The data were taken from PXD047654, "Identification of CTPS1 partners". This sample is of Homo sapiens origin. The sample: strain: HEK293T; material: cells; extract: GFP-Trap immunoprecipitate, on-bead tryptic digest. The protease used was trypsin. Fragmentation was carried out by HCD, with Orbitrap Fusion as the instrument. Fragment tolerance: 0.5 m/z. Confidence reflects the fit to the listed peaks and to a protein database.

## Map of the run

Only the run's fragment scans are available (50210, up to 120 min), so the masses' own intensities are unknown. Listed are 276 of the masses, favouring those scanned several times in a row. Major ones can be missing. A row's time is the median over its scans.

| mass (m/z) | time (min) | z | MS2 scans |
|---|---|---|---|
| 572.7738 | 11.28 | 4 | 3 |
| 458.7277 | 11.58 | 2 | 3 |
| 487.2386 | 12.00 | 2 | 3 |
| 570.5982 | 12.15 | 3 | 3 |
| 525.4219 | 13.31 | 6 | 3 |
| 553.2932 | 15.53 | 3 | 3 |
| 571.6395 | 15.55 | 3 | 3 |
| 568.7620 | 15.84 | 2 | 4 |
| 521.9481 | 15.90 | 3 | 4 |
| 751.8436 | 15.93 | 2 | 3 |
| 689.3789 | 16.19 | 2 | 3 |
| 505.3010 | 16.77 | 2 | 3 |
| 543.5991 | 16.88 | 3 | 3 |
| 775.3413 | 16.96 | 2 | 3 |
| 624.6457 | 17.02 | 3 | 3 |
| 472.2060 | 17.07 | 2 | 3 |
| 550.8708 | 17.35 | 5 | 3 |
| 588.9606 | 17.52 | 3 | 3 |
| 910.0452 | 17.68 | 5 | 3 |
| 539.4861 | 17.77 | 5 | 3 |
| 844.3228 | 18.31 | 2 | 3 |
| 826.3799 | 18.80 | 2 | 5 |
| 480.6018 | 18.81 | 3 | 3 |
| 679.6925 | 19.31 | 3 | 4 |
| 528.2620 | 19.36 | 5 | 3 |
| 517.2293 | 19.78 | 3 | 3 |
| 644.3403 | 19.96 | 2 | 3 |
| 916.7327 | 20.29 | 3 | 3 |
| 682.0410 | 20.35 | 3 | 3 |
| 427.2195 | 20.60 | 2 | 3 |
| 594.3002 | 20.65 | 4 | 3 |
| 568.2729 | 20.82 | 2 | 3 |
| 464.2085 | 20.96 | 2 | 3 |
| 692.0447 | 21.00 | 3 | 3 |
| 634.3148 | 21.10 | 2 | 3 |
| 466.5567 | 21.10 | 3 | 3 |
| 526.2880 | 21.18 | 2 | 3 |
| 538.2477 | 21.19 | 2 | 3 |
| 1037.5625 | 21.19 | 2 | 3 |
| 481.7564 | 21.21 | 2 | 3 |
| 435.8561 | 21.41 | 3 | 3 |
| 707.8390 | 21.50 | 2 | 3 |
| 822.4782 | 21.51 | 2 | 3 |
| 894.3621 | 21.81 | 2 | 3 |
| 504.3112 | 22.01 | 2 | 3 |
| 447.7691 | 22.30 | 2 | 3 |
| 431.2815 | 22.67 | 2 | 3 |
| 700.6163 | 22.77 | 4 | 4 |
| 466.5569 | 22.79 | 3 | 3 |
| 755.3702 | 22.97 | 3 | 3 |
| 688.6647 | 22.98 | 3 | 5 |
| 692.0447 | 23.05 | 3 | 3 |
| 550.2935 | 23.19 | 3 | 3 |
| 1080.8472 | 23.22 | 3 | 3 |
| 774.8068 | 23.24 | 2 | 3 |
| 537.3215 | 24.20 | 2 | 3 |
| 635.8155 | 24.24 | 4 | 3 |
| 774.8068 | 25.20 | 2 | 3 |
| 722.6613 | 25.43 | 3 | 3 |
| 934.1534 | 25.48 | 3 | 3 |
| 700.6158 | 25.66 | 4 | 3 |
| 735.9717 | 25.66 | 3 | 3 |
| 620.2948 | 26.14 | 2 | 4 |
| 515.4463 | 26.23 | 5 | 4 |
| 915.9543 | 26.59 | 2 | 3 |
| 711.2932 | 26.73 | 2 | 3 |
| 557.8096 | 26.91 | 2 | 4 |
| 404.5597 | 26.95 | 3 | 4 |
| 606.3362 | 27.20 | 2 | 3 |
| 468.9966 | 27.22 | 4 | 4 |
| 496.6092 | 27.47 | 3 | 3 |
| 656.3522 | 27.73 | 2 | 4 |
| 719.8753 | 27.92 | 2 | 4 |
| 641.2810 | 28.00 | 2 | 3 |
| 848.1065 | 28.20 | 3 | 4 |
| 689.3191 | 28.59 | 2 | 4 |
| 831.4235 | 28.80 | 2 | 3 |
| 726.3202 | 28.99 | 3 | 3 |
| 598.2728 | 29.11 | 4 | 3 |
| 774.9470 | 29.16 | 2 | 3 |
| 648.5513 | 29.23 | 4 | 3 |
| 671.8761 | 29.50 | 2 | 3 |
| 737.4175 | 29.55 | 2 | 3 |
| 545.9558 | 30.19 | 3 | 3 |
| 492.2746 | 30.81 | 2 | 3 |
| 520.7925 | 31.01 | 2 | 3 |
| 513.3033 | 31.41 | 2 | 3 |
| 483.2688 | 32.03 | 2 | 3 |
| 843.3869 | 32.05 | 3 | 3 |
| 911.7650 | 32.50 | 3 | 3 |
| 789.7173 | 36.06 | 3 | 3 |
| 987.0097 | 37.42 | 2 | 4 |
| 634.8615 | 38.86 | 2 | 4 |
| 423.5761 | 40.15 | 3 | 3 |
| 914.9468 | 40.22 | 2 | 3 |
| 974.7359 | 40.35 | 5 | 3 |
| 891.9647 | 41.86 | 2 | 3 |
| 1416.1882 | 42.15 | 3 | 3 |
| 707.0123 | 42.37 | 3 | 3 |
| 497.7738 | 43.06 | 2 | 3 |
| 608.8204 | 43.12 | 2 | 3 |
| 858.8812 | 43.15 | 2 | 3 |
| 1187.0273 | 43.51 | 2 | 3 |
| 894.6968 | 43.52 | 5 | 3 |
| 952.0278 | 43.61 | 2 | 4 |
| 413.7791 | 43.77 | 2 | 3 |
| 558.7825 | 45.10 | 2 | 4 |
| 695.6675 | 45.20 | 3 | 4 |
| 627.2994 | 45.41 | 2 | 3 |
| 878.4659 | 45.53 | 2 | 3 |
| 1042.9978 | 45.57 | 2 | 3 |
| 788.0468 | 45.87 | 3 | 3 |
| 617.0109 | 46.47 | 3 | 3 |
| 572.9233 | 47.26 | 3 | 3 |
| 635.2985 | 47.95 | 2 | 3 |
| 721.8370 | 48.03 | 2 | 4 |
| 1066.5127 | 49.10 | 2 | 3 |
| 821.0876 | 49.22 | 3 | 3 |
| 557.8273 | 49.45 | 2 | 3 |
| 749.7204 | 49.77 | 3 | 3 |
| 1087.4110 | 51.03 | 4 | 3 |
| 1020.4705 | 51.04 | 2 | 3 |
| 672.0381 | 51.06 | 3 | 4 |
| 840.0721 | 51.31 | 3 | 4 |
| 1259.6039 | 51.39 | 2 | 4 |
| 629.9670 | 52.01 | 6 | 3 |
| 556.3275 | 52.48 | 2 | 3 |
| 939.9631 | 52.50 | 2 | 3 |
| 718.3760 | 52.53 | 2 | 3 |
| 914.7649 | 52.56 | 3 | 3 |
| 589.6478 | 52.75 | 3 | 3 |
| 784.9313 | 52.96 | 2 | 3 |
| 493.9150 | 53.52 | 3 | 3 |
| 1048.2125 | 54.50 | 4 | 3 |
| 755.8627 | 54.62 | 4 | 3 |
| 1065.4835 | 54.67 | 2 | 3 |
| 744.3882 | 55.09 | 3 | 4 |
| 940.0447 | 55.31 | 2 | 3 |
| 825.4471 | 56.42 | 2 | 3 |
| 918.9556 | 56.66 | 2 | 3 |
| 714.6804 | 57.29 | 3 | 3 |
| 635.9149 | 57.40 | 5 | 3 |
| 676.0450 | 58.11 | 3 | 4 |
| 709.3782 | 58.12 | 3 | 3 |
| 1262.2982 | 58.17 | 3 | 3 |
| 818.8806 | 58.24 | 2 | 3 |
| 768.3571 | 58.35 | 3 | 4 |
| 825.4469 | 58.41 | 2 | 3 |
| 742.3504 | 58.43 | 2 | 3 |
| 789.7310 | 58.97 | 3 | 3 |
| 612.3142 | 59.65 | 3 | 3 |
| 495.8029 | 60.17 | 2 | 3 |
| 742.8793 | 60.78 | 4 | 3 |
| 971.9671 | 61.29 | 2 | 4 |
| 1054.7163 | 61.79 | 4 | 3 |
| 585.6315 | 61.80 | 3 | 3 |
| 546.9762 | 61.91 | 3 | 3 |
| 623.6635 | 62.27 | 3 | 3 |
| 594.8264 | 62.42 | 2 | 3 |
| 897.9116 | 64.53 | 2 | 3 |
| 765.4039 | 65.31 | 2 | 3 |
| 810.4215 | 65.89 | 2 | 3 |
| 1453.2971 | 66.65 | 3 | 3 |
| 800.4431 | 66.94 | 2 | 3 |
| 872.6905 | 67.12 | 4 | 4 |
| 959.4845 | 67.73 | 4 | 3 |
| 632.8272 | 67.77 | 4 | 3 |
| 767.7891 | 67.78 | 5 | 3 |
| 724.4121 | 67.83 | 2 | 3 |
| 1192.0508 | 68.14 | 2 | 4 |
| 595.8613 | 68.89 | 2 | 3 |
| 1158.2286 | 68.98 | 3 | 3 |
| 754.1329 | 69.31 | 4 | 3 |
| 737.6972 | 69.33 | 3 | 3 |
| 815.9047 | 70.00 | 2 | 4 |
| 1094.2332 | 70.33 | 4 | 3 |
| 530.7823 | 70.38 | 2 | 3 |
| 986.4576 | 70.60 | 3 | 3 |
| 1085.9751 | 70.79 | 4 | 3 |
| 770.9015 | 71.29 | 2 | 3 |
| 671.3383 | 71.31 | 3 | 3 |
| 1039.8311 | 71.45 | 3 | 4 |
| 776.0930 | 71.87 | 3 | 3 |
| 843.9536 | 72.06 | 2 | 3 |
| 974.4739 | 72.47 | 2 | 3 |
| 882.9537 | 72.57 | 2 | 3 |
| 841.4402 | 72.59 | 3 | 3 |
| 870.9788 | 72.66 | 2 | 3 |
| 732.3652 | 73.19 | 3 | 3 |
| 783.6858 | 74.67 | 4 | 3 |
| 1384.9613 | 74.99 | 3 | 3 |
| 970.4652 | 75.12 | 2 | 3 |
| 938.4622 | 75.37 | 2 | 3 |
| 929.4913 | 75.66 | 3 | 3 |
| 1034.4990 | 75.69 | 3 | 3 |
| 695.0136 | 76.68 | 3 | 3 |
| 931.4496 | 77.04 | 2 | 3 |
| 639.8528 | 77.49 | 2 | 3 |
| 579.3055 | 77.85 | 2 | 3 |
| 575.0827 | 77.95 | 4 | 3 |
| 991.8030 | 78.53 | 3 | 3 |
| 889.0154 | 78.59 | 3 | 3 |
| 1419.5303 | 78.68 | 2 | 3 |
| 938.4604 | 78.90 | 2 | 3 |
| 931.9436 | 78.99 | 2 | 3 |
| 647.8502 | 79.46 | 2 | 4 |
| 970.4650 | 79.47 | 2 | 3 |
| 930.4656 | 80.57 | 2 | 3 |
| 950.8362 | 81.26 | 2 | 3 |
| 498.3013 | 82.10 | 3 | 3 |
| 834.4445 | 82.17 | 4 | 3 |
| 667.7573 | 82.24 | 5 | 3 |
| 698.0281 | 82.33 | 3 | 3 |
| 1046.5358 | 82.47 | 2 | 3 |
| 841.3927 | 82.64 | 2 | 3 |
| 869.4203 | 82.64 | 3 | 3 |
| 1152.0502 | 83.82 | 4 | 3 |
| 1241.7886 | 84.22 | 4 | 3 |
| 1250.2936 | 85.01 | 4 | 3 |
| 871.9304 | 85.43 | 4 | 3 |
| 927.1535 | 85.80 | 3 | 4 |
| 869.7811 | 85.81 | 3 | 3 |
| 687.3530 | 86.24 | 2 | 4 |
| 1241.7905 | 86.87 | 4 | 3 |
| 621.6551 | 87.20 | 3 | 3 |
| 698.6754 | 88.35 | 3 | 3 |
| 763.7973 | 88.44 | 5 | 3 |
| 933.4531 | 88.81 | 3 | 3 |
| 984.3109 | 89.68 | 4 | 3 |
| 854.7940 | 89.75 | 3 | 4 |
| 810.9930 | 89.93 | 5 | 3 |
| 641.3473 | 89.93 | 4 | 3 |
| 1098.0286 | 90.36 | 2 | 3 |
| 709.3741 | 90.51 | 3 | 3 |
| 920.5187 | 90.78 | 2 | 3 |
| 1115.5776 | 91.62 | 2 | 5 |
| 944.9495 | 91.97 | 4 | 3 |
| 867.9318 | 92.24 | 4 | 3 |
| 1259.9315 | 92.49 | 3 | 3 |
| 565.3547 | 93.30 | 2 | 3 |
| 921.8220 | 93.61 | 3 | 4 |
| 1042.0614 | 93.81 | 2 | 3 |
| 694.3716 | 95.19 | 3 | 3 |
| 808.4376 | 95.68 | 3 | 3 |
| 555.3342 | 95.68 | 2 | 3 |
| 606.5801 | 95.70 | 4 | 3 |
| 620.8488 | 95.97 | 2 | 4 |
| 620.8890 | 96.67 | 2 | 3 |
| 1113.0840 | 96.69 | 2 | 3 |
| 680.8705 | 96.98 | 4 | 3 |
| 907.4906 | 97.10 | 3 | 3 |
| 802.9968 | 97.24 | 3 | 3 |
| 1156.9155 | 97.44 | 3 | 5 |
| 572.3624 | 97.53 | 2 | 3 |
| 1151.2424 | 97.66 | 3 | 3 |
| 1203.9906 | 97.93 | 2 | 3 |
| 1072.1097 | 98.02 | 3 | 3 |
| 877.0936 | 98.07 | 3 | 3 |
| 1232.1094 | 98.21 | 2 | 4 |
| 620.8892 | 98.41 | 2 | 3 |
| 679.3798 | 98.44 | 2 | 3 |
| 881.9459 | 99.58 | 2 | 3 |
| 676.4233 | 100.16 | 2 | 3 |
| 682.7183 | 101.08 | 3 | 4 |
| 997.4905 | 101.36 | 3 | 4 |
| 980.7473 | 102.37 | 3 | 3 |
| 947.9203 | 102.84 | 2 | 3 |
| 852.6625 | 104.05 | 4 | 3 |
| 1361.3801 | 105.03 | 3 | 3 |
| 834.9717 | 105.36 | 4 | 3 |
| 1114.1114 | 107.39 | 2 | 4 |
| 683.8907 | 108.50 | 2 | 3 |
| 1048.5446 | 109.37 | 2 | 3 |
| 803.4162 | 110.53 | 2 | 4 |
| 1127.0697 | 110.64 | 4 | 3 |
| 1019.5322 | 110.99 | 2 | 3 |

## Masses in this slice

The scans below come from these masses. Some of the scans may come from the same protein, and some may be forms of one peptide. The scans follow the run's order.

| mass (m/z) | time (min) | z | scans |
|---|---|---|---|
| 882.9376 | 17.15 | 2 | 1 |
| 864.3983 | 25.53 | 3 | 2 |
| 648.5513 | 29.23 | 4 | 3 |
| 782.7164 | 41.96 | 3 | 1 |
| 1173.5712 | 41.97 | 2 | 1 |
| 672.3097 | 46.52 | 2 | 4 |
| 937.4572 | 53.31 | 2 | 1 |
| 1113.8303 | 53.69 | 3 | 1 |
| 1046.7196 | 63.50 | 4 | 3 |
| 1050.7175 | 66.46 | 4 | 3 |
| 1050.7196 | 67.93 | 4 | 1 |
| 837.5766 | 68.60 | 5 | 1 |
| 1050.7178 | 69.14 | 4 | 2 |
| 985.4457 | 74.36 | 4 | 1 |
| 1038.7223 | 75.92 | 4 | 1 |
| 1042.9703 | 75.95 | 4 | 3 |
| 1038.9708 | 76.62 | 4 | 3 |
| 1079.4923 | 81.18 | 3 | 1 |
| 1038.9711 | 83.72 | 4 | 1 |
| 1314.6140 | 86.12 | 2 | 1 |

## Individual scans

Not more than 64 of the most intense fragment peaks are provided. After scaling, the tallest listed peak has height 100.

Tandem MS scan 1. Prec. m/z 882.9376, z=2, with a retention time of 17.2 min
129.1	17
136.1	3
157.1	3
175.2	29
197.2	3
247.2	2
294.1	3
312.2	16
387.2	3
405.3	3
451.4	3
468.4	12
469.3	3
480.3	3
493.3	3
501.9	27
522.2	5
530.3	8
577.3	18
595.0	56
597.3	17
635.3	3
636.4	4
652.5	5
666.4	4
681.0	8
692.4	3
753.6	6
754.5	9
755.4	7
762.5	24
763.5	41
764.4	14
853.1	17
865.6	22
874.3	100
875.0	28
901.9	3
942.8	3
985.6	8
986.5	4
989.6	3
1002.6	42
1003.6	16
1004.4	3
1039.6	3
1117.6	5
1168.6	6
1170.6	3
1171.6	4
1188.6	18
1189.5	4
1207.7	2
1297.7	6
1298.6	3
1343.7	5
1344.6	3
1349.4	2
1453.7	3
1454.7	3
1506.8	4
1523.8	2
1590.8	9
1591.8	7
Assignments: y(1) at 175.2; y(2) at 312.2; y(3) at 468.4; y(4) at 597.3; y(7) at 1002.6; y(7)^2+ at 501.9; y(8) at 1117.6; y(9) at 1188.6; y(9)^2+ at 595.0; y(10)^2+ at 652.5; y(11)^2+ at 681.0; y(12) at 1523.8; y(12)^2+ at 762.5; b(3) at 405.3; b(5) at 577.3; b(7) at 763.5; b(9) at 1039.6; b(10) at 1168.6; b(11) at 1297.7; b(12) at 1453.7; b(13) at 1590.8; y(1)-H2O at 157.1; y(2)-H2O at 294.1; y(3)-NH3 at 451.4; y(7)-NH3 at 985.6; y(9)-H2O at 1170.6; y(9)-NH3 at 1171.6; y(11)-NH3 at 1343.7; y(12)-NH3 at 1506.8; b(3)-H2O at 387.2; prec-H2O^2+ at 874.3; Y immonium at 136.1; y(3) M+1 at 469.3; b(7) M+1 at 764.4; y(7)-NH3 M+1 at 986.5; y(7) M+1 at 1003.6; y(9) M+1 at 1189.5; b(11) M+1 at 1298.6; y(11)-NH3 M+1 at 1344.6; b(12) M+1 at 1454.7; b(13) M+1 at 1591.8
Best candidate: KLYGDADYLEERHR, probability 0.99

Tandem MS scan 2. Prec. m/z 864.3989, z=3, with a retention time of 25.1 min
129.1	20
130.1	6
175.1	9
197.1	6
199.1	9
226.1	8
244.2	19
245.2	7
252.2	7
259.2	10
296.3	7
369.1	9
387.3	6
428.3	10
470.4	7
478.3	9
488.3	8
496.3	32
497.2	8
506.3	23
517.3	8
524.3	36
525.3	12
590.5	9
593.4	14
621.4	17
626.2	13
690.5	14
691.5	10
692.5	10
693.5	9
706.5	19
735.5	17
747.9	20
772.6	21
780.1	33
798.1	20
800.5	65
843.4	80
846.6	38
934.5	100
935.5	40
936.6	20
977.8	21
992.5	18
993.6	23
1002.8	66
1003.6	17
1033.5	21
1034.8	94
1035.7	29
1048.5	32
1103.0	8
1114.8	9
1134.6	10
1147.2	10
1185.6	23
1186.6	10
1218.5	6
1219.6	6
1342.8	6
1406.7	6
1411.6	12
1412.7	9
Assignments: y(1) at 175.1; y(9) at 934.5; y(10) at 1048.5; y(11) at 1185.6; y(13) at 1411.6; y(13)^2+ at 706.5; y(14)^2+ at 780.1; y(19)^2+ at 1034.8; y(20)^2+ at 1103.0; b(2) at 199.1; b(4) at 387.3; b(5) at 524.3; b(6) at 621.4; b(10) at 1033.5; b(10)^2+ at 517.3; b(13) at 1406.7; b(14)^2+ at 772.6; b(4)-H2O at 369.1; b(5)-H2O at 506.3; b(22)-H2O^2+ at 1134.6; a(5) at 496.3; y(11)^2+ or a(6) at 593.4; b(5) M+1 at 525.3; y(9) M+1 at 935.5; y(11) M+1 at 1186.6; y(13) M+1 at 1412.7
Best candidate: PTTSHPVVVDM[Oxidation]PEHNPGQMGGTMR, probability 0.99

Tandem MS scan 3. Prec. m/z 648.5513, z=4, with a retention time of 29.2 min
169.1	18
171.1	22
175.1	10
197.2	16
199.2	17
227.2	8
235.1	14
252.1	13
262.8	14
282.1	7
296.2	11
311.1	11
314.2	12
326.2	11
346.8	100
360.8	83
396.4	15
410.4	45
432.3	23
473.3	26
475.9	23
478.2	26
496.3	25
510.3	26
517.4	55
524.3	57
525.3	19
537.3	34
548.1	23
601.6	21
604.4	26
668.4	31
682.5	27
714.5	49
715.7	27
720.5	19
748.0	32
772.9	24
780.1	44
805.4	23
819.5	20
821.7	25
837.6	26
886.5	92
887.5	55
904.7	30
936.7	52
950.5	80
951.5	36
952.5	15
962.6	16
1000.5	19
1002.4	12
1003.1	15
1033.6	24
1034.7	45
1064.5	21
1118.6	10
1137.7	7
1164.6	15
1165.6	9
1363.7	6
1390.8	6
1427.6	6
Same neutral mass as scan 2, in a different charge state, but 4 min later. A modification may sit on another residue here, which would move the fragments between the two sites. Shared peaks include scan 2's b(2), b(5), b(10), b(10)^2+, y(1), y(14)^2+ and y(19)^2+.
Assignments: y(1) at 175.1; y(5) at 537.3; y(6) at 668.4; y(9) at 950.5; y(9)^2+ at 475.9; y(10) at 1064.5; y(11)^2+ at 601.6; y(13) at 1427.6; y(13)^2+ at 714.5; y(14)^2+ at 780.1; y(15)^2+ at 837.6; y(17)^2+ at 936.7; y(19)^2+ at 1034.7; b(2) at 199.2; b(5) at 524.3; b(5)^2+ at 262.8; b(7) at 720.5; b(7)^2+ at 360.8; b(8) at 819.5; b(8)^2+ at 410.4; b(10) at 1033.6; b(10)^2+ at 517.4; b(11) at 1164.6; b(13) at 1390.8; b(14)^3+ at 510.3; b(15)^2+ at 821.7; b(15)^3+ at 548.1; b(18)^2+ at 962.6; y(21)-H2O^2+ at 1137.7; b(3)-H2O at 282.1; a(2) at 171.1; a(5) at 496.3; b(5) M+1 at 525.3; y(9) M+1 at 951.5; b(11) M+1 at 1165.6
Best candidate: PTTSHPVVVDMPEHNPGQMGGTM[Oxidation]R, probability 0.90; else PTTSHPVVVDMPEHNPGQM[Oxidation]GGTMR, probability 0.10
The fragments leave the site open.

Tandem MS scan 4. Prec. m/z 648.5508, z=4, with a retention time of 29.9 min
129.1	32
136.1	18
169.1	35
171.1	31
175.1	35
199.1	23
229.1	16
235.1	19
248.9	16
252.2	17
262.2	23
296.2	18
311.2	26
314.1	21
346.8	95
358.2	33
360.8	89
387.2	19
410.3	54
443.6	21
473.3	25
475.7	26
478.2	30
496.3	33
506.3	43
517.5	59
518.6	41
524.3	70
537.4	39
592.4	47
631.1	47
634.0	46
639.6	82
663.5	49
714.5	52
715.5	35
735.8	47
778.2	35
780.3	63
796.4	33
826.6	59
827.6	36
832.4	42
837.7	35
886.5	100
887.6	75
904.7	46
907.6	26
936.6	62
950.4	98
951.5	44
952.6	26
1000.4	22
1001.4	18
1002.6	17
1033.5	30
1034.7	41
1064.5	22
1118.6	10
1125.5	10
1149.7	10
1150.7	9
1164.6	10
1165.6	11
Same neutral mass as scan 2, in a different charge state, but 5 min later. A modification may sit on another residue here, which would move the fragments between the two sites. Shared peaks include that scan's b(2), b(4), b(5), b(10), b(10)^2+, y(1), y(14)^2+ and y(19)^2+.
Assignments: y(1) at 175.1; y(5) at 537.4; y(7) at 796.4; y(9) at 950.4; y(9)^2+ at 475.7; y(10) at 1064.5; y(13)^2+ at 714.5; y(14)^2+ at 780.3; y(15)^2+ at 837.7; y(17)^2+ at 936.6; y(19)^2+ at 1034.7; y(20)^3+ at 735.8; y(23)^3+ at 832.4; b(2) at 199.1; b(4) at 387.2; b(5) at 524.3; b(6)^2+ at 311.2; b(7)^2+ at 360.8; b(8)^2+ at 410.3; b(10) at 1033.5; b(10)^2+ at 517.5; b(11) at 1164.6; a(2) at 171.1; y(9) M+1 at 951.5
Best candidate: PTTSHPVVVDMPEHNPGQMGGTM[Oxidation]R, probability 0.90; else PTTSHPVVVDMPEHNPGQM[Oxidation]GGTMR, probability 0.10
The fragments leave the site open.

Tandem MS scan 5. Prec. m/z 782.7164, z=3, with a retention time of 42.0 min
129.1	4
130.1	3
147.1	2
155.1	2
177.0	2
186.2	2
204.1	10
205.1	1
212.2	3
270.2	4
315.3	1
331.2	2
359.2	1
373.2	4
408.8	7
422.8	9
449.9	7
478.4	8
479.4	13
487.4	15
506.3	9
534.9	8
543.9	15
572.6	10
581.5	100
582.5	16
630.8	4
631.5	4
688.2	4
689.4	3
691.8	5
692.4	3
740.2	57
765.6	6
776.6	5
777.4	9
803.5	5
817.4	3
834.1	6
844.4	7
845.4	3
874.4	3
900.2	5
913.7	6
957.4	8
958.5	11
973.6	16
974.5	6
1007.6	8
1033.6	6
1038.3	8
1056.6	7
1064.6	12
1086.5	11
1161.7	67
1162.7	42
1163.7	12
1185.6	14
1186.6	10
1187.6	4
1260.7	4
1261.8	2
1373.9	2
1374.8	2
Assignments: y(1) at 147.1; y(2) at 204.1; y(8) at 803.5; y(11) at 1064.6; y(12) at 1161.7; y(12)^2+ at 581.5; y(13) at 1260.7; y(13)^2+ at 630.8; y(14) at 1373.9; y(16)^2+ at 765.6; y(17)^2+ at 834.1; b(5) at 817.4; b(6) at 874.4; b(7) at 973.6; b(7)^2+ at 487.4; b(8) at 1086.5; b(8)^2+ at 543.9; b(9) at 1185.6; b(17)^2+ at 957.4; y(1)-H2O at 129.1; y(2)-H2O at 186.2; y(12)-H2O^2+ at 572.6; b(7)-H2O^2+ at 478.4; b(7) M+1 at 974.5; y(12) M+1 at 1162.7; b(9) M+1 at 1186.6; y(13) M+1 at 1261.8; y(14) M+1 at 1374.8
Best candidate: LC[Glutathione]SAHGVLVPGGFGVRGTEGK, probability 0.85

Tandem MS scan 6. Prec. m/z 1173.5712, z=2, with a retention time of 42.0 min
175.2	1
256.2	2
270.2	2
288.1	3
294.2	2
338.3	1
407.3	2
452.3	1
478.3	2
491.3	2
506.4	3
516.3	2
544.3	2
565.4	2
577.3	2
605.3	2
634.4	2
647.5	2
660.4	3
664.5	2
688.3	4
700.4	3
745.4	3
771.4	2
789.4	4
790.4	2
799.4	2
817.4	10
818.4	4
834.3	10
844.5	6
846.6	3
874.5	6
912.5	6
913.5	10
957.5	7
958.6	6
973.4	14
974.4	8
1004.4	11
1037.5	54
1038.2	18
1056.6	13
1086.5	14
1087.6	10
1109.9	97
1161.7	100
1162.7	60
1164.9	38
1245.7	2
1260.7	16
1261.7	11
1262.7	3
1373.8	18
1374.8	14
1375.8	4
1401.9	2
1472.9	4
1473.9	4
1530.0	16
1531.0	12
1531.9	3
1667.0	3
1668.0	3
Assignments: y(5) at 491.3; y(6) at 647.5; y(12) at 1161.7; y(13) at 1260.7; y(14) at 1373.8; y(15) at 1472.9; y(16) at 1530.0; y(17) at 1667.0; y(17)^2+ at 834.3; b(5) at 817.4; b(6) at 874.5; b(7) at 973.4; b(8) at 1086.5; b(5)-H2O at 799.4; a(5) at 789.4; a(6) at 846.6; prec-H2O^2+ at 1164.9; b(5) M+1 at 818.4; b(7) M+1 at 974.4; b(8) M+1 at 1087.6; y(12) M+1 at 1162.7; y(13) M+1 at 1261.7; y(14) M+1 at 1374.8; y(15) M+1 at 1473.9; y(16) M+1 at 1531.0; y(17) M+1 at 1668.0
Best candidate: LC[Glutathione]SAHGVLVPGGFGVRGTEGK, probability 0.40

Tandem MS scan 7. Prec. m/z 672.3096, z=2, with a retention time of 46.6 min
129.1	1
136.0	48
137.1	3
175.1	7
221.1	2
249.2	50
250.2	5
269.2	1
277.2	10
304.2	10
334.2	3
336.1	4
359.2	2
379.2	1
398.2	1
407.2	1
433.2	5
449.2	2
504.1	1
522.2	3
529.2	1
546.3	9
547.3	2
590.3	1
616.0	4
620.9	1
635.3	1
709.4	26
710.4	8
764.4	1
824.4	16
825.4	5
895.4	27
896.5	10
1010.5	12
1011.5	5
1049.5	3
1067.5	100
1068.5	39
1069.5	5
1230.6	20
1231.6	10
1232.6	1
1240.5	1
Assignments: y(1) at 175.1; y(2) at 304.2; y(3) at 433.2; y(4) at 546.3; y(5) at 709.4; y(6) at 824.4; y(7) at 895.4; y(8) at 1010.5; y(9) at 1067.5; y(10) at 1230.6; y(10)^2+ at 616.0; b(2) at 277.2; b(3) at 334.2; b(4) at 449.2; b(6) at 635.3; y(9)-H2O at 1049.5; a(2) at 249.2; Y immonium at 136.0; y(4) M+1 at 547.3; y(5) M+1 at 710.4; y(6) M+1 at 825.4; y(7) M+1 at 896.5; y(8) M+1 at 1011.5; y(9) M+1 at 1068.5; y(10) M+1 at 1231.6
Best candidate: LYGDADYLEER, probability 0.99

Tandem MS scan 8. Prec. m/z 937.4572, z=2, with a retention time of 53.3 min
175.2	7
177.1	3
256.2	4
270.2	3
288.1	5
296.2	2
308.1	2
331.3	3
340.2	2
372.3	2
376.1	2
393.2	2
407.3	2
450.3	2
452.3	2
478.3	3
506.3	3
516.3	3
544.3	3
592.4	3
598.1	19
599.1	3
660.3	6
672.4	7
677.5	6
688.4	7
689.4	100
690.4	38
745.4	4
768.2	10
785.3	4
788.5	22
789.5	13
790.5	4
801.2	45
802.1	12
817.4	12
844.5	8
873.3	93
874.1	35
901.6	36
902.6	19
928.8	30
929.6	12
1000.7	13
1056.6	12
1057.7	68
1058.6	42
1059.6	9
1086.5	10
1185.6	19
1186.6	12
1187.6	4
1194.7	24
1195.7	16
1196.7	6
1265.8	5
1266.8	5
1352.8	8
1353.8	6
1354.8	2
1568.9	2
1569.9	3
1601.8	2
Compared with scan 5, this peptide measures about 472.23 Da lighter. Recurring here: scan 5's b(5), b(8) and b(9). Shifted by that mass: that scan's y(8) to 331.3 (y(3) here), y(11) to 592.4 (y(6) here), y(12) to 689.4 (y(7) here), y(13) to 788.5 (y(8) here), y(14) to 901.6 (y(9) here).
Assignments: y(1) at 175.2; y(3) at 331.3; y(4) at 478.3; y(6) at 592.4; y(7) at 689.4; y(8) at 788.5; y(9) at 901.6; y(10) at 1000.7; y(11) at 1057.7; y(12) at 1194.7; y(12)^2+ at 598.1; y(13) at 1265.8; y(14) at 1352.8; b(5) at 817.4; b(8) at 1086.5; b(9) at 1185.6; b(14)^2+ at 801.2; y(2)-H2O at 256.2; y(7)-NH3 at 672.4; prec-H2O^2+ at 928.8; y(7) M+1 at 690.4; y(8) M+1 at 789.5; y(9) M+1 at 902.6; y(11) M+1 at 1058.6; b(9) M+1 at 1186.6; y(12) M+1 at 1195.7; y(13) M+1 at 1266.8; y(14) M+1 at 1353.8
Best candidate: LC[Glutathione]SAHGVLVPGGFGVR, probability 0.90

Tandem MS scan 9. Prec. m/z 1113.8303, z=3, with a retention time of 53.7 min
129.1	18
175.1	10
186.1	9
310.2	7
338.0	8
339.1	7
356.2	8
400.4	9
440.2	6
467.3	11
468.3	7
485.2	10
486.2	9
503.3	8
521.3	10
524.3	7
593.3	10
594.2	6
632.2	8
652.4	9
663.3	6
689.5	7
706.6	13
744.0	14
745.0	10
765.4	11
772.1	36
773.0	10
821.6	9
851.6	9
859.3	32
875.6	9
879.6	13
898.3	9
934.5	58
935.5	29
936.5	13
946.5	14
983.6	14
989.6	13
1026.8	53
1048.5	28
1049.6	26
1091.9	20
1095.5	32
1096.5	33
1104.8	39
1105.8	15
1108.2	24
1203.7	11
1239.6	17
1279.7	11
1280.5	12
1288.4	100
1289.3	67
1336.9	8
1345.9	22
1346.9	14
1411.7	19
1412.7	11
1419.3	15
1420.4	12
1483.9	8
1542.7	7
Against scan 2, this peptide measures about 748.29 Da heavier. The peaks in common include that scan's y(1), y(9), y(10), y(13) and y(13)^2+.
Assignments: y(1) at 175.1; y(5) at 521.3; y(6) at 652.4; y(9) at 934.5; y(10) at 1048.5; y(11)^2+ at 593.3; y(13) at 1411.7; y(13)^2+ at 706.6; y(14) at 1542.7; y(14)^2+ at 772.1; y(19)^2+ at 1026.8; y(20)^2+ at 1095.5; y(23)^2+ at 1239.6; y(24)^3+ at 859.3; y(25)^2+ at 1345.9; y(26)^2+ at 1419.3; y(27)^2+ at 1483.9; y(27)^3+ at 989.6; b(2) at 186.1; b(7) at 765.4; b(22)^2+ at 1203.7; b(24)^2+ at 1280.5; b(4)-H2O at 356.2; b(5)-H2O at 485.2; b(6)-H2O at 632.2; b(9)-NH3 or y(26)^3+ at 946.5; y(24)^2+ or b(12) at 1288.4; prec-H2O^3+ at 1108.2; y(9) M+1 at 935.5; y(13) M+1 at 1412.7
Best candidate: ANSTEFDPTTSHPVVVDMPEHNPGQMGGTMR, probability 0.99

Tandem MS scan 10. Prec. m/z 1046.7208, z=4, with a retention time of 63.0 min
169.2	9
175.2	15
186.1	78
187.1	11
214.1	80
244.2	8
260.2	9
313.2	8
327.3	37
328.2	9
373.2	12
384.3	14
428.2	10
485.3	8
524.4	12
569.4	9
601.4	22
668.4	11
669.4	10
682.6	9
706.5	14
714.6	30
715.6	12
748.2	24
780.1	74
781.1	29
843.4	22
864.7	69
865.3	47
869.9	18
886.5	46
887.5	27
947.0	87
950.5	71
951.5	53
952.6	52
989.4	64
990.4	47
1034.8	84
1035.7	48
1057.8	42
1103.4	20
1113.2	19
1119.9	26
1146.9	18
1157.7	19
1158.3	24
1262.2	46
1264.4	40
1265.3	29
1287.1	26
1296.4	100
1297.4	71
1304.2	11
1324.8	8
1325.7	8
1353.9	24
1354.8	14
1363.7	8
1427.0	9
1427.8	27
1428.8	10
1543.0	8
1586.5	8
Assignments: y(1) at 175.2; y(6) at 668.4; y(9) at 950.5; y(11)^2+ at 601.4; y(14)^2+ at 780.1; y(19)^2+ at 1034.8; y(20)^2+ at 1103.4; y(21)^2+ at 1146.9; y(24)^2+ at 1296.4; y(24)^3+ at 864.7; y(25)^2+ at 1353.9; y(29)^3+ at 1057.8; b(2) at 214.1; b(3) at 327.3; b(4) at 384.3; b(17)^2+ at 947.0; b(5)-NH3 at 569.4; a(2) at 186.1; y(13)^2+ or b(6) at 714.6; b(26)^2+ or y(13) at 1427.8; y(9) M+1 at 951.5
Best candidate: NVLGW[Oxidation]QDANSTEFDPTTSHPVVVDMPEHNPGQM[Oxidation]GGTMR, probability 0.20; else NVLGW[Oxidation]QDANSTEFDPTTSHPVVVDMPEHNPGQMGGTM[Oxidation]R, probability 0.10
The fragments leave the site open.

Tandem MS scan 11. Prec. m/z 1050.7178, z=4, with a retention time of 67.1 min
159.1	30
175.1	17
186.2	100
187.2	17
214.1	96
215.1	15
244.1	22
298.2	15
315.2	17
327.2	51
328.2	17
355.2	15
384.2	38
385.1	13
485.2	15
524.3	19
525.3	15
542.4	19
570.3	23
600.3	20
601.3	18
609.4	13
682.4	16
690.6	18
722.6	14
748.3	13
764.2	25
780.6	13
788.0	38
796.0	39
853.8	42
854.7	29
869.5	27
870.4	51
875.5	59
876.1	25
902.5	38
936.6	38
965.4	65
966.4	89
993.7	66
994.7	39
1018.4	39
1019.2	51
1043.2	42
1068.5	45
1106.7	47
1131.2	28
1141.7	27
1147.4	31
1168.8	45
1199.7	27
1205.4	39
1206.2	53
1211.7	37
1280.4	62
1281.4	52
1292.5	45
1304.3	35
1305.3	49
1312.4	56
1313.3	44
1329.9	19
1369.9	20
Assignments: y(1) at 175.1; y(8) at 869.5; y(9) at 966.4; y(11)^2+ at 609.4; y(13)^2+ at 722.6; y(14)^2+ at 796.0; y(24)^2+ at 1312.4; y(24)^3+ at 875.5; y(25)^2+ at 1369.9; y(36)^3+ at 1329.9; b(2) at 214.1; b(3) at 327.2; b(4) at 384.2; b(5) at 570.3; a(2) at 186.2; a(5) at 542.4; y(29)^3+ or b(10)-NH3 at 1068.5; W immonium at 159.1; b(4) M+1 at 385.1
Best candidate: NVLGWQDANSTEFDPTTSHPVVVDM[Oxidation]PEHNPGQM[Dioxidation]GGTMR, probability 0.25; else NVLGWQDANSTEFDPTTSHPVVVDM[Oxidation]PEHNPGQMGGTM[Dioxidation]R, probability 0.10
The fragments leave the site open.

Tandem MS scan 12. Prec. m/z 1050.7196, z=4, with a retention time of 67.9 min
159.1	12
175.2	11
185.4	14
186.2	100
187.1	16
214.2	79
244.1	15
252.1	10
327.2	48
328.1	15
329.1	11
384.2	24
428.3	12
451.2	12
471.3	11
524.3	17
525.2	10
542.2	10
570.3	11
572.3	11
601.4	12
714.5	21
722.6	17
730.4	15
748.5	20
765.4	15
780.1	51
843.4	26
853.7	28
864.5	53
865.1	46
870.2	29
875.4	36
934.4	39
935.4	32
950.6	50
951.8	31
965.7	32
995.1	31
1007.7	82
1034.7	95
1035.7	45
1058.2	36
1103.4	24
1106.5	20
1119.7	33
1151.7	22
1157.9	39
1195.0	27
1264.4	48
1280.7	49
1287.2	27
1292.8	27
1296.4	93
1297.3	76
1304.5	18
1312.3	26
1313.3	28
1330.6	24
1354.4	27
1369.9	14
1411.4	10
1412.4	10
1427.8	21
Assignments: y(1) at 175.2; y(9) at 950.6; y(11)^2+ at 601.4; y(12) at 1330.6; y(13) at 1427.8; y(13)^2+ at 714.5; y(14)^2+ at 780.1; y(19)^2+ at 1034.7; y(20)^2+ at 1103.4; y(24)^2+ at 1296.4; y(24)^3+ at 864.5; y(27)^3+ at 995.1; y(32)^3+ at 1157.9; b(2) at 214.2; b(3) at 327.2; b(4) at 384.2; b(6) at 730.4; b(23)^2+ at 1264.4; y(24)-H2O^2+ at 1287.2; b(20)-H2O^2+ at 1106.5; a(2) at 186.2
Best candidate: NVLGW[Dioxidation]QDANSTEFDPTTSHPVVVDMPEHNPGQM[Oxidation]GGTMR, probability 0.20; else NVLGW[Dioxidation]QDANSTEFDPTTSHPVVVDMPEHNPGQMGGTM[Oxidation]R, probability 0.10
The fragments leave the site open.

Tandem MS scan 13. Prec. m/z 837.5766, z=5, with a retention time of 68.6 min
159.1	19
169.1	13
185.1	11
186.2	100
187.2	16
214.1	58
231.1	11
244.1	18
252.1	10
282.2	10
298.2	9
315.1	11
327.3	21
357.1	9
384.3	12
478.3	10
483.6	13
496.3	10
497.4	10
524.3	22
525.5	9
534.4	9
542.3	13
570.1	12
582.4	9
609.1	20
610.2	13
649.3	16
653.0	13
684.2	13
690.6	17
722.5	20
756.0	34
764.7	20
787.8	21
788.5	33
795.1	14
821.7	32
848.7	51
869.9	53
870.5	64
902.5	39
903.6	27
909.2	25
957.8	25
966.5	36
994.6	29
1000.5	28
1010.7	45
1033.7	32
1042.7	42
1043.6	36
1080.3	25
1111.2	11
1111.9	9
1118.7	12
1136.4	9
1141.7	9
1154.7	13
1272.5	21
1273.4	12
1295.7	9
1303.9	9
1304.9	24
Assignments: y(6) at 684.2; y(9) at 966.5; y(10) at 1080.3; y(13)^2+ at 722.5; y(19)^2+ at 1042.7; y(20)^2+ at 1111.2; y(21)^2+ at 1154.7; y(24)^3+ at 869.9; b(2) at 214.1; b(3) at 327.3; b(4) at 384.3; b(5) at 570.1; a(2) at 186.2; a(5) at 542.3; W immonium at 159.1
Best candidate: NVLGWQDANSTEFDPTTSHPVVVDMPEHNPGQM[Oxidation]GGTM[Oxidation]R, probability 0.90

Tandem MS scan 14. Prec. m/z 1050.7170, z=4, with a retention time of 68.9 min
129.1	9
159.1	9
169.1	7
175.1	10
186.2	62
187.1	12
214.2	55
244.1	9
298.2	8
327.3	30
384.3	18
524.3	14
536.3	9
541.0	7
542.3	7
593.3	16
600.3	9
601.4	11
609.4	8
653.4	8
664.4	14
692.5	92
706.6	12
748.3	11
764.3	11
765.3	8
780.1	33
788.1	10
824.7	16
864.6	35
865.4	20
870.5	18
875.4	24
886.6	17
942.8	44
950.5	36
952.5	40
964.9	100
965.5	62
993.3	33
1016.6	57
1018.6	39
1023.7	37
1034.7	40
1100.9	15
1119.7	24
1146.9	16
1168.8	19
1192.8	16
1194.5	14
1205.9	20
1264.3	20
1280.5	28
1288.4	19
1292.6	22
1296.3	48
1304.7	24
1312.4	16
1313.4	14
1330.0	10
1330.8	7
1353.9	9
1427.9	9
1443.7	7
Assignments: y(1) at 175.1; y(9) at 950.5; y(11)^2+ at 601.4; y(14)^2+ at 780.1; y(19)^2+ at 1034.7; y(21)^2+ at 1146.9; y(24)^2+ at 1296.3; y(24)^3+ at 864.6; y(25)^2+ at 1353.9; y(36)^3+ at 1330.0; b(2) at 214.2; b(3) at 327.3; b(4) at 384.3; b(23)^2+ at 1264.3; b(22)-H2O^2+ at 1205.9; a(2) at 186.2
Best candidate: NVLGW[Dioxidation]QDANSTEFDPTTSHPVVVDMPEHNPGQM[Oxidation]GGTMR, probability 0.25; else NVLGW[Dioxidation]QDANSTEFDPTTSHPVVVDMPEHNPGQMGGTM[Oxidation]R, probability 0.10
The fragments leave the site open.

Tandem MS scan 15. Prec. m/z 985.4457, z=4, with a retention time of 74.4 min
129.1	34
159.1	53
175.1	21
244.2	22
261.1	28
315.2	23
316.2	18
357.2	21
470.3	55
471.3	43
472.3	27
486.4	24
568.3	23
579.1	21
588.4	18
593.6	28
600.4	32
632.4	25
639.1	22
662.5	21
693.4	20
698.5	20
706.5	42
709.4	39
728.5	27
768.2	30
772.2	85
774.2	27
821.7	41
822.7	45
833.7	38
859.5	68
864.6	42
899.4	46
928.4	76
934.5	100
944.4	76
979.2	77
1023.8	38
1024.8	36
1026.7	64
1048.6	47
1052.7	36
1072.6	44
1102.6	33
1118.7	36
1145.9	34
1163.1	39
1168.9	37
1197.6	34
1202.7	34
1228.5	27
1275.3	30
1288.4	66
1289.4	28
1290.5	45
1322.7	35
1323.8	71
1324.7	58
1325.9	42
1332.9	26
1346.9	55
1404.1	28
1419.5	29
Compared with scan 9, this peptide measures about 599.28 Da heavier. The peaks in common include that scan's y(1), y(9), y(10), y(11)^2+, y(13)^2+, y(19)^2+ and y(26)^2+.
Assignments: y(1) at 175.1; y(5)^2+ at 261.1; y(9) at 934.5; y(10) at 1048.6; y(11)^2+ at 593.6; y(13)^2+ at 706.5; y(19)^2+ at 1026.7; y(24)^2+ at 1288.4; y(26)^2+ at 1419.5; b(3) at 357.2; b(5) at 600.4; b(10) at 1102.6; b(17)^2+ at 944.4; W immonium at 159.1
Best candidate: LGWQDANSTEFDPTTSHPVVVDMPEHNPGQMGGTMR, probability 0.90

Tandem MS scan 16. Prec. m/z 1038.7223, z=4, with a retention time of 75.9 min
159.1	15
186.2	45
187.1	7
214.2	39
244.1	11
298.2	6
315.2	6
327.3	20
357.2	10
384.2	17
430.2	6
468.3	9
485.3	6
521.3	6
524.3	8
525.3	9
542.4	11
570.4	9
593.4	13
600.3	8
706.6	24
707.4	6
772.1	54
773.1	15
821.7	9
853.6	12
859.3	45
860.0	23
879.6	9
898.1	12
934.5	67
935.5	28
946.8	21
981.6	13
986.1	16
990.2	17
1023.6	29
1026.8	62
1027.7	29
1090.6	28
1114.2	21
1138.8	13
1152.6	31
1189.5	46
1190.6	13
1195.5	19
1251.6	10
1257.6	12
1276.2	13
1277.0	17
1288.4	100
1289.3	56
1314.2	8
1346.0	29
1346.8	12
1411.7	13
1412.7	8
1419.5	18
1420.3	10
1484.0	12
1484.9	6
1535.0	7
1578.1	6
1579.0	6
Against scan 13, this peptide measures about 31.99 Da lighter. Recurring here: that scan's b(2), b(3), b(4) and b(5). Moved by the same mass, divided by the ion's charge: scan 13's y(9) to 934.5, y(13)^2+ to 706.6, y(19)^2+ to 1026.8, y(21)^2+ to 1138.8, y(24)^3+ to 859.3.
Assignments: y(5) at 521.3; y(9) at 934.5; y(11)^2+ at 593.4; y(13) at 1411.7; y(13)^2+ at 706.6; y(14)^2+ at 772.1; y(19)^2+ at 1026.8; y(21)^2+ at 1138.8; y(24)^2+ at 1288.4; y(24)^3+ at 859.3; y(25)^2+ at 1346.0; y(26)^2+ at 1419.5; y(26)^3+ at 946.8; y(27)^2+ at 1484.0; y(29)^2+ at 1578.1; y(31)^3+ at 1114.2; y(32)^3+ at 1152.6; y(35)^3+ at 1276.2; b(2) at 214.2; b(3) at 327.3; b(4) at 384.2; b(5) at 570.4; b(9)-NH3 at 981.6; a(2) at 186.2; a(5) at 542.4; b(20)-H2O^2+ or y(30)^3+ at 1090.6; y(22)^2+ or b(22)-H2O^2+ at 1189.5; W immonium at 159.1; y(9) M+1 at 935.5; y(13) M+1 at 1412.7
Best candidate: NVLGWQDANSTEFDPTTSHPVVVDMPEHNPGQMGGTMR, probability 0.99

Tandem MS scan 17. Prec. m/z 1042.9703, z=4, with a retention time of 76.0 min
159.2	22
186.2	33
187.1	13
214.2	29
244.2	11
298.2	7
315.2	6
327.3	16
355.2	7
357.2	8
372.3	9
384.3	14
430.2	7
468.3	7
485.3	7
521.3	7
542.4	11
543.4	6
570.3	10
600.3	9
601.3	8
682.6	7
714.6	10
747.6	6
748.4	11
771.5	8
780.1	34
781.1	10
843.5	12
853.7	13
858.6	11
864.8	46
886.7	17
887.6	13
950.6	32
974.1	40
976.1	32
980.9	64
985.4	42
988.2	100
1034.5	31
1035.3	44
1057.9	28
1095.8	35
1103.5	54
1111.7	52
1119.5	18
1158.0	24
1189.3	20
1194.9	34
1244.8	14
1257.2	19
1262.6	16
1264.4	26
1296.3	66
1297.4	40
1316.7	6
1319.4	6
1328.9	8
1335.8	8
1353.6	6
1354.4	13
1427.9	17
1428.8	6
Assignments: y(5) at 521.3; y(9)^2+ at 468.3; y(19)^2+ at 1035.3; y(20)^2+ at 1103.5; y(24)^3+ at 864.8; y(25)^2+ at 1354.4; y(29)^3+ at 1057.9; y(30)^3+ at 1095.8; y(32)^3+ at 1158.0; y(34)^3+ at 1262.6; y(36)^3+ at 1319.4; b(2) at 214.2; b(3) at 327.3; b(4) at 384.3; b(5) at 570.3; a(2) at 186.2; a(5) at 542.4; y(26)^2+ or b(26)^2+ at 1427.9; W immonium at 159.2
Best candidate: NVLGWQDANSTEFDPTTSHPVVVDM[Oxidation]PEHNPGQ[Deamidated]MGGTMR, probability 0.10; else NVLGWQDANSTEFDPTTSHPVVVDMPEHNPGQMGGTM[Oxidation]R[Deamidated], probability 0.05; else NVLGWQDANSTEFDPTTSHPVVVDMPEHNPGQM[Oxidation]GGTMR[Deamidated], probability 0.05; else NVLGWQDANSTEFDPTTSHPVVVDM[Oxidation]PEHNPGQMGGTMR with an M+1 precursor, probability 0.05

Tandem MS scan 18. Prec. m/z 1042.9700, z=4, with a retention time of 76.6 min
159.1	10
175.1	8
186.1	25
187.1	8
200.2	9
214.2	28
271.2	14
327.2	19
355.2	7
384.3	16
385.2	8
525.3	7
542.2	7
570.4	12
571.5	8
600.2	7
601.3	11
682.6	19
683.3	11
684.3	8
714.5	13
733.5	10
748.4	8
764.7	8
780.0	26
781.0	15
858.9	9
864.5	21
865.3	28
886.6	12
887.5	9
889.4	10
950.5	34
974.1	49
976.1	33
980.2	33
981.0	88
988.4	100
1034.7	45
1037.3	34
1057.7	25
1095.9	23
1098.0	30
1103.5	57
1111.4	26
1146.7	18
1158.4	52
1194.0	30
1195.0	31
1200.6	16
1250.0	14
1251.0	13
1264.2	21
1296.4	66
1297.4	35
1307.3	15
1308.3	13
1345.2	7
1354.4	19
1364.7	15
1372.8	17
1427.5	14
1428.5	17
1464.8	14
Assignments: y(1) at 175.1; y(9) at 950.5; y(11)^2+ at 601.3; y(13)^2+ at 714.5; y(14)^2+ at 780.0; y(19)^2+ at 1034.7; y(21)^2+ at 1146.7; y(21)^3+ at 764.7; y(24)^2+ at 1296.4; y(24)^3+ at 864.5; b(2) at 214.2; b(3) at 327.2; b(4) at 384.3; b(5) at 570.4; a(2) at 186.1; a(5) at 542.2; y(13) or y(26)^2+ at 1427.5; W immonium at 159.1
Best candidate: NVLGWQDANSTEFDPTTSHPVVVDMPEHNPGQMGGTM[Oxidation]R with an M+1 precursor, probability 0.40; else NVLGWQDANSTEFDPTTSHPVVVDMPEHN[Deamidated]PGQM[Oxidation]GGTMR, probability 0.30; else NVLGWQDANSTEFDPTTSHPVVVDMPEHN[Deamidated]PGQMGGTM[Oxidation]R, probability 0.10

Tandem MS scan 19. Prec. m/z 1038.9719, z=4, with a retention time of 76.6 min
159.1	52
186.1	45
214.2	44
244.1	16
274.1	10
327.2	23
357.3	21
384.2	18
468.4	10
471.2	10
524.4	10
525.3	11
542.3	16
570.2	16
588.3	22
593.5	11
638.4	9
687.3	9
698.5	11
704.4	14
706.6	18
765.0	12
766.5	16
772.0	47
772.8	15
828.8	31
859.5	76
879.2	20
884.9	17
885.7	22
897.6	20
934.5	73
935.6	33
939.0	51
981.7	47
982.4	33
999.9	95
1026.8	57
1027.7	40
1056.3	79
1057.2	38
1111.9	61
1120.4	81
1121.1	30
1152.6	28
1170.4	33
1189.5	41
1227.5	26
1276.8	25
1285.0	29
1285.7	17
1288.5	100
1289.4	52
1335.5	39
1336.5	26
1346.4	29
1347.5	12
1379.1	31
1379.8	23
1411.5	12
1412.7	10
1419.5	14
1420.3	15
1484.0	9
Assignments: y(9) at 934.5; y(10)^2+ at 525.3; y(19)^2+ at 1026.8; y(22)^2+ at 1189.5; y(24)^2+ at 1288.5; y(24)^3+ at 859.5; y(25)^2+ at 1346.4; y(32)^3+ at 1152.6; b(2) at 214.2; b(3) at 327.2; b(4) at 384.2; b(5) at 570.2; b(6) at 698.5; a(2) at 186.1; a(5) at 542.3; y(26)^2+ or b(26)^2+ at 1419.5; y(27)^2+ or b(27)^2+ at 1484.0; W immonium at 159.1; y(9) M+1 at 935.6
Best candidate: NVLGWQDANSTEFDPTTSHPVVVDMPEHN[Deamidated]PGQMGGTMR, probability 0.20; else NVLGWQDANSTEFDPTTSHPVVVDMPEHNPGQ[Deamidated]MGGTMR, probability 0.05
The fragments leave the site open.

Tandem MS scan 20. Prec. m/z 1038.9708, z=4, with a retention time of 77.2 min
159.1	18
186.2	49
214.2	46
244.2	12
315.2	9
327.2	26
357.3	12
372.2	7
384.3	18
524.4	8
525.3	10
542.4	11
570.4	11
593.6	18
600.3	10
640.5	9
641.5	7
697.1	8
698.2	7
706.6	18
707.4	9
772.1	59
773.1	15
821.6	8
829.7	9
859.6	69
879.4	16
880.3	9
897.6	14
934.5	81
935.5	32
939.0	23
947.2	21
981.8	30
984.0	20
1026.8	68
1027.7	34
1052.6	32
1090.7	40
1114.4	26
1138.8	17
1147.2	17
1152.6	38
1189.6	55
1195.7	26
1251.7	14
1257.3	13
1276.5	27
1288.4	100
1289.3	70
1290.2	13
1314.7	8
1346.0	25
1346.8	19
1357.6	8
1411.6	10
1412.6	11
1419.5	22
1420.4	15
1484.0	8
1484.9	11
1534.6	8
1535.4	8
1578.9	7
Against scan 16, this peptide measures about 0.99 Da heavier. The peaks in common include scan 16's y(19)^2+, y(24)^2+, y(24)^3+, y(25)^2+, y(26)^3+, y(31)^3+, y(32)^3+ and y(35)^3+.
Assignments: y(9) at 934.5; y(10)^2+ at 525.3; y(13) at 1412.6; y(19)^2+ at 1026.8; y(22)^2+ at 1189.6; y(24)^2+ at 1288.4; y(24)^3+ at 859.6; y(25)^2+ at 1346.0; y(26)^3+ at 947.2; y(28)^2+ at 1534.6; y(29)^3+ at 1052.6; y(31)^3+ at 1114.4; y(32)^3+ at 1152.6; y(34)^3+ at 1257.3; y(35)^3+ at 1276.5; b(2) at 214.2; b(3) at 327.2; b(4) at 384.3; b(5) at 570.4; b(17)^2+ at 939.0; a(2) at 186.2; a(5) at 542.4; y(30)^3+ or b(20)-H2O^2+ at 1090.7; y(26)^2+ or b(26)^2+ at 1419.5; y(27)^2+ or b(27)^2+ at 1484.0; W immonium at 159.1; y(9) M+1 at 935.5
Best candidate: NVLGWQDANSTEFDPTTSHPVVVDMPEHN[Deamidated]PGQMGGTMR, probability 0.60; else NVLGWQDANSTEFDPTTSHPVVVDMPEHNPGQ[Deamidated]MGGTMR, probability 0.25; else NVLGWQDANSTEFDPTTSHPVVVDMPEHNPGQMGGTMR[Deamidated], probability 0.05
The fragments leave the site open.

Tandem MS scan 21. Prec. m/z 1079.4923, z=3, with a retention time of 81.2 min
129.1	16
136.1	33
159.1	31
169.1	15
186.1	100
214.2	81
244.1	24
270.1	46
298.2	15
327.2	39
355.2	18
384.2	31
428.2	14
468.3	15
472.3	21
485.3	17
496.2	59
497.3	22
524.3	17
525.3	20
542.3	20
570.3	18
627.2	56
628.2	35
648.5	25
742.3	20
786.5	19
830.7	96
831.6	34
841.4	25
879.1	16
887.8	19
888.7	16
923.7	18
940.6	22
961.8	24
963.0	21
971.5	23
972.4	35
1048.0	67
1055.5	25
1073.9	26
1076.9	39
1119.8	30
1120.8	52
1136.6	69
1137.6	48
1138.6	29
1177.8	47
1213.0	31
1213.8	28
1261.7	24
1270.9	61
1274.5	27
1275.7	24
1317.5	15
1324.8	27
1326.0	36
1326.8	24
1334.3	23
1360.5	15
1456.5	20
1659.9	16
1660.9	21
Compared with scan 16, the neutral mass is about 915.41 Da lighter. Recurring here: that scan's b(2), b(3), b(4) and b(5). Shifted by that mass, divided by the ion's charge: scan 16's y(13) to 496.2 (y(4) here), y(24)^2+ to 830.7 (y(15)^2+ here), y(25)^2+ to 887.8 (y(16)^2+ here), y(26)^2+ to 961.8 (y(17)^2+ here).
Assignments: y(2) at 270.1; y(4) at 496.2; y(5) at 627.2; y(6) at 742.3; y(7) at 841.4; y(8) at 940.6; y(10) at 1136.6; y(12) at 1360.5; y(15) at 1659.9; y(15)^2+ at 830.7; y(16)^2+ at 887.8; y(17)^2+ at 961.8; y(19)^2+ at 1076.9; y(20)^2+ at 1119.8; y(22)^2+ at 1213.0; y(24)^2+ at 1334.3; b(2) at 214.2; b(3) at 327.2; b(4) at 384.2; b(5) at 570.3; y(16)-H2O^2+ at 879.1; a(2) at 186.1; a(5) at 542.3; W immonium at 159.1; y(4) M+1 at 497.3; y(10) M+1 at 1137.6; y(15) M+1 at 1660.9
Best candidate: NVLGWQDANSTEFDPTTSHPVVVDMPEHN, probability 0.99

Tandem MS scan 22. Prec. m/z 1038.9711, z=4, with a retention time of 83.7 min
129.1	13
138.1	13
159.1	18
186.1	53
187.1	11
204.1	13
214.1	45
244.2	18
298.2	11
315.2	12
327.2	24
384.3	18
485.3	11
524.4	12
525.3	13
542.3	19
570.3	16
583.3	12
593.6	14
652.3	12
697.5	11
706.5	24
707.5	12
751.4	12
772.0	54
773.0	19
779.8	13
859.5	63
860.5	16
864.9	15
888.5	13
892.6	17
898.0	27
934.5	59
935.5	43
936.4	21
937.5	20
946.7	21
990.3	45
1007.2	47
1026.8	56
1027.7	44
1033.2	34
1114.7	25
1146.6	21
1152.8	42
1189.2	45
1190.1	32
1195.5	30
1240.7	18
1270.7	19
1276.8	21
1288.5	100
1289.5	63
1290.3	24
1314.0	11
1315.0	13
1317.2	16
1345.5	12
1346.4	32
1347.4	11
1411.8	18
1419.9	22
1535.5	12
Assignments: y(3)^2+ at 204.1; y(6) at 652.3; y(9) at 934.5; y(11)^2+ at 593.6; y(13) at 1411.8; y(13)^2+ at 706.5; y(14)^2+ at 772.0; y(19)^2+ at 1026.8; y(22)^2+ at 1189.2; y(24)^2+ at 1288.5; y(24)^3+ at 859.5; y(25)^2+ at 1345.5; y(26)^3+ at 946.7; b(2) at 214.1; b(3) at 327.2; b(4) at 384.3; b(5) at 570.3; b(16)^2+ at 888.5; b(26)^2+ at 1419.9; a(2) at 186.1; a(5) at 542.3; W immonium at 159.1; y(9) M+1 at 935.5
Best candidate: NVLGWQDANSTEFDPTTSHPVVVDMPEHNPGQMGGTMR with an M+1 precursor, probability 0.40; else NVLGWQDAN[Deamidated]STEFDPTTSHPVVVDMPEHNPGQMGGTMR, probability 0.20; else NVLGWQDANSTEFDPTTSHPVVVDMPEHN[Deamidated]PGQMGGTMR, probability 0.10; else NVLGWQDANSTEFDPTTSHPVVVDMPEHNPGQ[Deamidated]MGGTMR, probability 0.10

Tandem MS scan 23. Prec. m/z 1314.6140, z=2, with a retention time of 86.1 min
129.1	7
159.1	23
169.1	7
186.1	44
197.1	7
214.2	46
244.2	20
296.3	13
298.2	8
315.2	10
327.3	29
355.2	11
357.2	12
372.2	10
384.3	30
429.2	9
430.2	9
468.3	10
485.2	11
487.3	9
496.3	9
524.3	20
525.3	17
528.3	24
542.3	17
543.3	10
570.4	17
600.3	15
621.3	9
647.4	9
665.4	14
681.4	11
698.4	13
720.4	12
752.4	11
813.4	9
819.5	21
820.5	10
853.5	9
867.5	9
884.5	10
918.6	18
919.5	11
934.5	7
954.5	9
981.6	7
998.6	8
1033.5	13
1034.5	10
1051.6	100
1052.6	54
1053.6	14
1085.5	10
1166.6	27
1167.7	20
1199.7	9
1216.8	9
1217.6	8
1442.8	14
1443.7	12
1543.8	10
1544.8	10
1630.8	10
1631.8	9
Relative to scan 21, this peptide measures about 608.24 Da lighter. Recurring here: that scan's b(2), b(3), b(4) and b(5). Shifted by that mass: scan 21's y(10) to 528.3 (y(5) here), y(12) to 752.4 (y(7) here), y(15) to 1051.6 (y(10) here).
Assignments: y(5) at 528.3; y(6) at 665.4; y(7) at 752.4; y(8) at 853.5; y(9) at 954.5; y(10) at 1051.6; y(11) at 1166.6; y(13) at 1442.8; y(14) at 1543.8; y(15) at 1630.8; b(2) at 214.2; b(3) at 327.3; b(4) at 384.3; b(5) at 570.4; b(6) at 698.4; b(7) at 813.4; b(8) at 884.5; b(9) at 998.6; b(10) at 1085.5; y(3)-NH3 at 315.2; y(6)-H2O at 647.4; y(10)-H2O at 1033.5; b(2)-NH3 at 197.1; b(6)-NH3 at 681.4; b(8)-NH3 at 867.5; b(9)-NH3 at 981.6; a(2) at 186.1; a(5) at 542.3; W immonium at 159.1; y(10)-H2O M+1 at 1034.5; y(10) M+1 at 1052.6; y(11) M+1 at 1167.7; y(13) M+1 at 1443.7; y(14) M+1 at 1544.8; y(15) M+1 at 1631.8
Best candidate: NVLGWQDANSTEFDPTTSHPVVVD, probability 0.99

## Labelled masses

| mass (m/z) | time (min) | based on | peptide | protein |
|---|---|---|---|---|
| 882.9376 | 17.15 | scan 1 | KLYGDADYLEERHR | CTPS1 |
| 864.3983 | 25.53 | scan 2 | PTTSHPVVVDM[Oxidation]PEHNPGQMGGTMR | CTPS1 |
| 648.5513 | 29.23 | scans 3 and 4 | PTTSHPVVVDMPEHNPGQMGGTM[Oxidation]R (site uncertain) | CTPS1 |
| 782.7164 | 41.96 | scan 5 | LC[Glutathione]SAHGVLVPGGFGVRGTEGK | CTPS1 |
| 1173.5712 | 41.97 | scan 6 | LC[Glutathione]SAHGVLVPGGFGVRGTEGK (only a guess) | CTPS1, if the peptide is right |
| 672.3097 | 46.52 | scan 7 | LYGDADYLEER | CTPS1 |
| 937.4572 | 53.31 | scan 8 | LC[Glutathione]SAHGVLVPGGFGVR | CTPS1 |
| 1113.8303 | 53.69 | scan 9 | ANSTEFDPTTSHPVVVDMPEHNPGQMGGTMR | CTPS1 |
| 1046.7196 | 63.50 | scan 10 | NVLGW[Oxidation]QDANSTEFDPTTSHPVVVDMPEHNPGQM[Oxidation]GGTMR (only a guess) | CTPS1, if the peptide is right |
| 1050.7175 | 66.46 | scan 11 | NVLGWQDANSTEFDPTTSHPVVVDM[Oxidation]PEHNPGQM[Dioxidation]GGTMR (only a guess) | CTPS1, if the peptide is right |
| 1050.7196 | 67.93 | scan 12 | NVLGW[Dioxidation]QDANSTEFDPTTSHPVVVDMPEHNPGQM[Oxidation]GGTMR (only a guess) | CTPS1, if the peptide is right |
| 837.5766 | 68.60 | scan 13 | NVLGWQDANSTEFDPTTSHPVVVDMPEHNPGQM[Oxidation]GGTM[Oxidation]R | CTPS1 |
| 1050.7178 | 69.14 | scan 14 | NVLGW[Dioxidation]QDANSTEFDPTTSHPVVVDMPEHNPGQM[Oxidation]GGTMR (only a guess) | CTPS1, if the peptide is right |
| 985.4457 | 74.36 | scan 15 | LGWQDANSTEFDPTTSHPVVVDMPEHNPGQMGGTMR | CTPS1 |
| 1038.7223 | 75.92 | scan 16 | NVLGWQDANSTEFDPTTSHPVVVDMPEHNPGQMGGTMR | CTPS1 |
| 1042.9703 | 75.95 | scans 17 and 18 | NVLGWQDANSTEFDPTTSHPVVVDMPEHNPGQMGGTM[Oxidation]R with an M+1 precursor (only a guess) | CTPS1, if the peptide is right |
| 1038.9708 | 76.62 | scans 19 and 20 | NVLGWQDANSTEFDPTTSHPVVVDMPEHN[Deamidated]PGQMGGTMR (site uncertain) | CTPS1 |
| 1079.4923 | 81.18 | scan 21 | NVLGWQDANSTEFDPTTSHPVVVDMPEHN | CTPS1 |
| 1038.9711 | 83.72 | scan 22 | NVLGWQDANSTEFDPTTSHPVVVDMPEHNPGQMGGTMR with an M+1 precursor (only a guess) | CTPS1, if the peptide is right |
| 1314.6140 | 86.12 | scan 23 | NVLGWQDANSTEFDPTTSHPVVVD | CTPS1 |

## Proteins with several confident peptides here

- Scans 1, 2, 3, 4, 5, 7, 8, 9, 13, 15, 16, 20, 21 and 23: 10 peptides of CTP synthase 1 (CTPS1, P17812). These scans cover residues 361-381, 412-449 and 466-479 of its 591 residues. Scans 6, 10, 11, 12, 14, 17, 18, 19 and 22 may belong here too.